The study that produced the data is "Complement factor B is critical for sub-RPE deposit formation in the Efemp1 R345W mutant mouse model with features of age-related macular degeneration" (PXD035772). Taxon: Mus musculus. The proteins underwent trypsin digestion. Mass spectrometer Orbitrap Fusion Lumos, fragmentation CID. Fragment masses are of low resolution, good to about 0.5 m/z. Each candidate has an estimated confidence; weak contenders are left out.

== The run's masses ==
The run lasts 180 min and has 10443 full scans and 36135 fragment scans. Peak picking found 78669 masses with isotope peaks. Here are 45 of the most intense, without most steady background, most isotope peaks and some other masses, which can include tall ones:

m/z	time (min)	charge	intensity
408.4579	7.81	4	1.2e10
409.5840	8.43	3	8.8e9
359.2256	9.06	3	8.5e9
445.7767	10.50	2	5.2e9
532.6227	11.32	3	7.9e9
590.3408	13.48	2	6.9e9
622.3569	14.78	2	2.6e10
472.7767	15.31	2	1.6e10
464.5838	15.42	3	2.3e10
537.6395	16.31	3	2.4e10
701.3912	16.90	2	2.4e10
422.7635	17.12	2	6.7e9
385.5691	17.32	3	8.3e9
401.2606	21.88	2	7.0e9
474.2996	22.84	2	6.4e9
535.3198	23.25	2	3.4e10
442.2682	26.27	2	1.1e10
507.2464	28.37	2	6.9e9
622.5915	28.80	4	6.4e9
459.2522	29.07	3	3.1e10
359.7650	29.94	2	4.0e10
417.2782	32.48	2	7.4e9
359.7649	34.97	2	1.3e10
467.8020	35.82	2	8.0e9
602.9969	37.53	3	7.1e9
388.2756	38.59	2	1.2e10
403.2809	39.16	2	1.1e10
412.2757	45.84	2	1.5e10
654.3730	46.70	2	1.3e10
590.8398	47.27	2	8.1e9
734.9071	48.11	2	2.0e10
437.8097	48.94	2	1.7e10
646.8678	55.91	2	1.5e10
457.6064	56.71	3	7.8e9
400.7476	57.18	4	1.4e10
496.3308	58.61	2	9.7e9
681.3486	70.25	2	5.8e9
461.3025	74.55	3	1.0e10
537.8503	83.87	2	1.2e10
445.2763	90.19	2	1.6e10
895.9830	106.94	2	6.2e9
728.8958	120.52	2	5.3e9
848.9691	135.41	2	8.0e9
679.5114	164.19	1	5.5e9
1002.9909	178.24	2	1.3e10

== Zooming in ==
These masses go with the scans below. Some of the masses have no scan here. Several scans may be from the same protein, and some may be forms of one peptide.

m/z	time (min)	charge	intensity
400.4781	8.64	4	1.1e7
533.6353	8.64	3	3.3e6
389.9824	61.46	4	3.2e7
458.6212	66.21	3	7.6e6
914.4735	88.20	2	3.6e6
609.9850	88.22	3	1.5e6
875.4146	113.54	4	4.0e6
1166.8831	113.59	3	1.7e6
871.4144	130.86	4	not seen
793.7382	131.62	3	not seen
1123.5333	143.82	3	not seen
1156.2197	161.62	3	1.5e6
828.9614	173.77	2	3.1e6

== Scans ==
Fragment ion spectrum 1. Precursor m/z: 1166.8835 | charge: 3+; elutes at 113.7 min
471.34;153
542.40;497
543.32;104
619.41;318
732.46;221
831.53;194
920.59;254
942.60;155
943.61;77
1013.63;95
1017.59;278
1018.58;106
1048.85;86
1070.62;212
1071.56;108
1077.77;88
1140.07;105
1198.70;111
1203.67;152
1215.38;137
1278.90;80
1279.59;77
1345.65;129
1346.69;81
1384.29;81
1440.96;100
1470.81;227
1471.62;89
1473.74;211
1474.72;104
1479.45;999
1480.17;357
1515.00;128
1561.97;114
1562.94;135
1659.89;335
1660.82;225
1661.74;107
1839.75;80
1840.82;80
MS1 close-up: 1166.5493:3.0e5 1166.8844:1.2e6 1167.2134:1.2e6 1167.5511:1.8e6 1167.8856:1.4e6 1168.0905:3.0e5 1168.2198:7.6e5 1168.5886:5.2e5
Putative peptide: [TMT6plex]-QLAPGM[Oxidation]VQQM[Oxidation]QSVC[Carbamidomethyl]SDC[Carbamidomethyl]NGEGEVINEK[TMT6plex] (prob. 0.98)
Peak annotations:
471.34  b2
542.40  b3
543.32  b3 13C
619.41  y3
732.46  y4
831.53  y5
920.59  y14 2+
942.60  b7
1013.63  y16 2+
1017.59  y7
1018.58  y7 13C
1070.62  b8
1071.56  b8 13C
1077.77  y17 2+
1198.70  b9
1203.67  y9
1215.38  y19 2+
1278.90  y20 2+
1345.65  b10
1346.69  b10 13C
1384.29  b23 2+
1440.96  b24 2+
1473.74  b11
1474.72  b11 13C
1479.45  y24 2+
1515.00  y25 2+
1659.89  b13
1660.82  b13 13C
1839.75  y14
1840.82  y14 13C

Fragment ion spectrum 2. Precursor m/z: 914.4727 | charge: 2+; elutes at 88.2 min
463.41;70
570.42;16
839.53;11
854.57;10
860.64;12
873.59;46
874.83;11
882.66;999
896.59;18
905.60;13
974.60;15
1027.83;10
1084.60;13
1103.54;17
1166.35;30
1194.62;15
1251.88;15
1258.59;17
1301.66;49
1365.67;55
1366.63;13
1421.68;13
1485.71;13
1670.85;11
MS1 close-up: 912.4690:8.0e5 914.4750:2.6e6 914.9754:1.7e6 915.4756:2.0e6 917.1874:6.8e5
Putative peptide: [TMT6plex]-LGGISSTEEM[Oxidation]DSK[TMT6plex] (prob. 0.90)
Peak annotations:
463.41  y2
570.42  b4
974.60  b8
1365.67  b11
1366.63  b11 13C

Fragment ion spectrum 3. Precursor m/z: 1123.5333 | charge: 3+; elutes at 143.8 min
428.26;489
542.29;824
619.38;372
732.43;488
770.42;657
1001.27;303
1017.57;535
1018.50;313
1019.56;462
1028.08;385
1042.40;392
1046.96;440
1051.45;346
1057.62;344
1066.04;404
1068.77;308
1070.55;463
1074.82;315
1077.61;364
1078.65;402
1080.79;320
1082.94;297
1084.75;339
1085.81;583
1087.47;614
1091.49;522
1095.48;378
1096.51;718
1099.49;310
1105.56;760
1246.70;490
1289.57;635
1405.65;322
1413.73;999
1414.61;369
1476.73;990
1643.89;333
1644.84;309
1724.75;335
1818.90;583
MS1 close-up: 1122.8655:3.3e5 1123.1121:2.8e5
Relative to scan 1, the neutral mass is about 130.05 Da lighter. Shared peaks include that scan's b3, b8, y3, y4 and y7.
Putative peptide: [TMT6plex]-QLAP[Oxidation]GMVQQMQSVCSDCNGEGEVINEK[TMT6plex] (prob. 0.70); or [TMT6plex]-QLAPGM[Oxidation]VQQMQSVCSDCNGEGEVINEK[TMT6plex] (prob. 0.15)
Peak annotations (best match):
542.29  b3
619.38  y3
732.43  y4
1017.57  y7
1018.50  y7 13C
1070.55  b8
1085.81  y18 2+
1643.89  b13
1644.84  b13 13C

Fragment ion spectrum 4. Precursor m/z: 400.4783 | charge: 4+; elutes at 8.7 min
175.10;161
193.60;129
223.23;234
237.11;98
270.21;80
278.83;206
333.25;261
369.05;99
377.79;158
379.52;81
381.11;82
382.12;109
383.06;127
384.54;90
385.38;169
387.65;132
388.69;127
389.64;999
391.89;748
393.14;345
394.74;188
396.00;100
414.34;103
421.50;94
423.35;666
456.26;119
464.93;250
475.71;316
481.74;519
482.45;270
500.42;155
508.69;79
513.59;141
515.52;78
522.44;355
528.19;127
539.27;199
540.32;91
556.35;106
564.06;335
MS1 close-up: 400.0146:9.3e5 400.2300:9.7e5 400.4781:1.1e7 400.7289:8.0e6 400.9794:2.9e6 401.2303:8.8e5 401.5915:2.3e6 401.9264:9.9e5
Putative peptide: [TMT6plex]-RSPTSSPTPQRR (prob. 0.99)
Peak annotations:
175.10  y1
193.60  b1 2+
237.11  b2 2+
377.79  y6 2+
421.50  y7 2+
423.35  b6 2+
464.93  y8 2+
475.71  b11 3+
515.52  y9 2+
522.44  b8 2+
556.35  y4
564.06  y10 2+

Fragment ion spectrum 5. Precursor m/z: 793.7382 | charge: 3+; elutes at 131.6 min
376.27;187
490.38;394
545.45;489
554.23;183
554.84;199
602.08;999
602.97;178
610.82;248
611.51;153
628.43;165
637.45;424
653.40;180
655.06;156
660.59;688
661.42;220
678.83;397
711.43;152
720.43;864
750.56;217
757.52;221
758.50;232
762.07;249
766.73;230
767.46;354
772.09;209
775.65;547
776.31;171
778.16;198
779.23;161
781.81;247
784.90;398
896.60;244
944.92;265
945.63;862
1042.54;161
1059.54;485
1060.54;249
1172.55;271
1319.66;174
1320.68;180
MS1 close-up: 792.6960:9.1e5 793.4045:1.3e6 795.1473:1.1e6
Putative peptide: [TMT6plex]-ALDSDM[Oxidation]QTLVYENYNK[TMT6plex] via the M+1 peak (prob. 0.90)
Peak annotations:
376.27  y1
490.38  y2
545.45  b8-H2O 2+
554.23  b8 2+
602.08  b9-H2O 2+
610.82  b9 2+
653.40  y3
660.59  b10 2+
767.46  y4
896.60  y5
944.92  b14 2+
1042.54  y6-NH3
1059.54  y6
1060.54  y6 13C
1319.66  b10
1320.68  b10 13C

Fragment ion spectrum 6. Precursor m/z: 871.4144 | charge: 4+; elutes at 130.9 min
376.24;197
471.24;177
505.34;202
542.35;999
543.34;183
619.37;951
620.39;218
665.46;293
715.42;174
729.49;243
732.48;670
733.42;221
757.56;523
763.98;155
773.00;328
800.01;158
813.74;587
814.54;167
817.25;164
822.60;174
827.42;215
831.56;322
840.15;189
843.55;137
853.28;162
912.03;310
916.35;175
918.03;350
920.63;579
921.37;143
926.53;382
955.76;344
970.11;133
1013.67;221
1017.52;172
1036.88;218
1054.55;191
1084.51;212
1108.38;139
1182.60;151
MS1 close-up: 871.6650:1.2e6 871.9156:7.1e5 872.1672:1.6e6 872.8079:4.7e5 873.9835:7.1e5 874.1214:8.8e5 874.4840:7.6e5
Relative to scan 1, the neutral mass is about 16.00 Da lighter. Shared peaks include that scan's b2, b3, y3, y4, y5, y7, y14 2+ and y16 2+. Shifted by that mass: scan 1's b7 to 926.53, b8 to 1054.55, b9 to 1182.60.
Putative peptide: [TMT6plex]-QLAPGMVQQM[Oxidation]QSVC[Carbamidomethyl]SDC[Carbamidomethyl]NGEGEVINEK[TMT6plex] (prob. 0.98)
Peak annotations:
376.24  y1
471.24  b2
505.34  y2
542.35  b3
543.34  b3 13C
619.37  y3
620.39  y3 13C
665.46  b10 2+
715.42  y4-NH3
729.49  b11 2+
732.48  y4
733.42  y4 13C
773.00  b12 2+
822.60  b13 2+
827.42  b6
831.56  y5
920.63  y14 2+
926.53  b7
970.11  y15 2+
1013.67  y16 2+
1017.52  y7
1054.55  b8
1182.60  b9

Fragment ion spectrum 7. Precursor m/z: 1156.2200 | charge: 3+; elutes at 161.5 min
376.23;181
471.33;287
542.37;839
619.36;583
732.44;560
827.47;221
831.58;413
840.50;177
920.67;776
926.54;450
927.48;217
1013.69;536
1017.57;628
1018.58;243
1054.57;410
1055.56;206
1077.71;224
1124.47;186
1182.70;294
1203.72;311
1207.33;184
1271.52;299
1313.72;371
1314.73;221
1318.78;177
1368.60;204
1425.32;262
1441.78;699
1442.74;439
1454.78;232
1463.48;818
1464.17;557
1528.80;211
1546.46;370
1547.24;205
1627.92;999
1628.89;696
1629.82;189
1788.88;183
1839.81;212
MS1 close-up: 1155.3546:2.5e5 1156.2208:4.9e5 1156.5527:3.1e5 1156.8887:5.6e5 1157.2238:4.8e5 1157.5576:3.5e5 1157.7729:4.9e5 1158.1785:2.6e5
Against scan 6, this peptide measures about 15.99 Da lighter. Shared peaks include that scan's b9, y1, y3, y4, y5, y7, y14 2+ and y16 2+.
Putative peptide: [TMT6plex]-QLAPGMVQQMQSVC[Carbamidomethyl]SDC[Carbamidomethyl]NGEGEVINEK[TMT6plex] (prob. 0.99)
Peak annotations:
376.23  y1
471.33  b2
542.37  b3
619.36  y3
732.44  y4
827.47  b6
831.58  y5
840.50  y13 2+
920.67  y14 2+
926.54  b7
927.48  b7 13C
1013.69  y16 2+
1017.57  y7
1018.58  y7 13C
1054.57  b8
1055.56  b8 13C
1077.71  y17 2+
1182.70  b9
1203.72  y9
1207.33  y19 2+
1271.52  y20 2+
1313.72  b10
1314.73  b10 13C
1318.78  b22 2+
1368.60  b23 2+
1441.78  b11
1442.74  b11 13C
1463.48  y24 2+
1528.80  b12
1546.46  b26 2+
1627.92  b13
1628.89  b13 13C
1839.81  y14

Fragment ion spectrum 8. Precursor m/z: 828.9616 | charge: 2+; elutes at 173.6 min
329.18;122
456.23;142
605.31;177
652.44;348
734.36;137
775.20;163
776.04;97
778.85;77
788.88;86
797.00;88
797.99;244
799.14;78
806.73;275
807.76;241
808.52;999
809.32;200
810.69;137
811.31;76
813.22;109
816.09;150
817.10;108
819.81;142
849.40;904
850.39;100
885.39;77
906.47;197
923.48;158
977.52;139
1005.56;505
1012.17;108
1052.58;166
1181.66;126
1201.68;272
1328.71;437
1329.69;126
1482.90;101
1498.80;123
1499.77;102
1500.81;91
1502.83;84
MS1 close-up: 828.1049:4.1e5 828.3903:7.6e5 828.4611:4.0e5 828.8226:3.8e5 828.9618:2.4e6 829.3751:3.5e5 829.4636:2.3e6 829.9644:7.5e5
Putative peptide: [TMT6plex]-VFEEDGVPVPALR (prob. 0.99)
Peak annotations:
329.18  b1
456.23  y4
605.31  b3
652.44  y6
734.36  b4
808.52  y8
809.32  y8 13C
819.81  prec-H2O 2+
849.40  b5
850.39  b5 13C
906.47  b6
923.48  y9
977.52  a7
1005.56  b7
1052.58  y10
1181.66  y11
1201.68  b9
1328.71  y12
1329.69  y12 13C
1482.90  b12

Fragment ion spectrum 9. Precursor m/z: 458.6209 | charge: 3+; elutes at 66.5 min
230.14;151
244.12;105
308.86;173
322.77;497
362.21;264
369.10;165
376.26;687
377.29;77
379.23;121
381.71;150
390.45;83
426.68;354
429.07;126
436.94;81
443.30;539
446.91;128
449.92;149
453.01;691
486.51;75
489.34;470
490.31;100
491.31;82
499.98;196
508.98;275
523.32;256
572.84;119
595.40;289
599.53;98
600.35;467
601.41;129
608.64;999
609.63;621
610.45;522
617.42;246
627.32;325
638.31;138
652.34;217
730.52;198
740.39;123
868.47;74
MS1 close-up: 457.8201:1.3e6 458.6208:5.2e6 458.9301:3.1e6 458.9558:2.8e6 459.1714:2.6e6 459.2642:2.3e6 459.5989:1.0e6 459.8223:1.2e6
Putative peptide: [TMT6plex]-REEIQLK[TMT6plex] (prob. 0.95)
Peak annotations:
322.77  b3 2+
376.26  y1
377.29  y1 13C
379.23  b4 2+
443.30  b5 2+
453.01  prec-H2O 3+
489.34  y2
490.31  y2 13C
499.98  b6 2+
617.42  y3
627.32  b3-NH3
730.52  y4
868.47  b5-NH3

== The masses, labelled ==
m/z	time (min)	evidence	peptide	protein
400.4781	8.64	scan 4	[TMT6plex]-RSPTSSPTPQRR	Dnm1
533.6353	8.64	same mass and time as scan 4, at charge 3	[TMT6plex]-RSPTSSPTPQRR	Dnm1
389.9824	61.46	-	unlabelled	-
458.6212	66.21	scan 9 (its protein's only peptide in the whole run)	[TMT6plex]-REEIQLK[TMT6plex]	Tor1b (rests on one peptide)
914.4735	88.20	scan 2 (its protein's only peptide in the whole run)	[TMT6plex]-LGGISSTEEM[Oxidation]DSK[TMT6plex]	Rnf40 (rests on one peptide)
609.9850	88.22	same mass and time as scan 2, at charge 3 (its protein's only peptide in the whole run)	[TMT6plex]-LGGISSTEEM[Oxidation]DSK[TMT6plex]	Rnf40 (rests on one peptide)
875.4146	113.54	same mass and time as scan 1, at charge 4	[TMT6plex]-QLAPGM[Oxidation]VQQM[Oxidation]QSVC[Carbamidomethyl]SDC[Carbamidomethyl]NGEGEVINEK[TMT6plex]	Dnaja2
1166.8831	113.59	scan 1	[TMT6plex]-QLAPGM[Oxidation]VQQM[Oxidation]QSVC[Carbamidomethyl]SDC[Carbamidomethyl]NGEGEVINEK[TMT6plex]	Dnaja2
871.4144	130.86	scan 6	[TMT6plex]-QLAPGMVQQM[Oxidation]QSVC[Carbamidomethyl]SDC[Carbamidomethyl]NGEGEVINEK[TMT6plex]	Dnaja2
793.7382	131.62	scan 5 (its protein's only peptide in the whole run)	[TMT6plex]-ALDSDM[Oxidation]QTLVYENYNK[TMT6plex] via the M+1 peak	Vps51 (rests on one peptide)
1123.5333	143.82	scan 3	[TMT6plex]-QLAP[Oxidation]GMVQQMQSVCSDCNGEGEVINEK[TMT6plex] (uncertain)	Dnaja2, if the peptide is right
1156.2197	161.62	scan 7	[TMT6plex]-QLAPGMVQQMQSVC[Carbamidomethyl]SDC[Carbamidomethyl]NGEGEVINEK[TMT6plex]	Dnaja2
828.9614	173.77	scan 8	[TMT6plex]-VFEEDGVPVPALR	Add2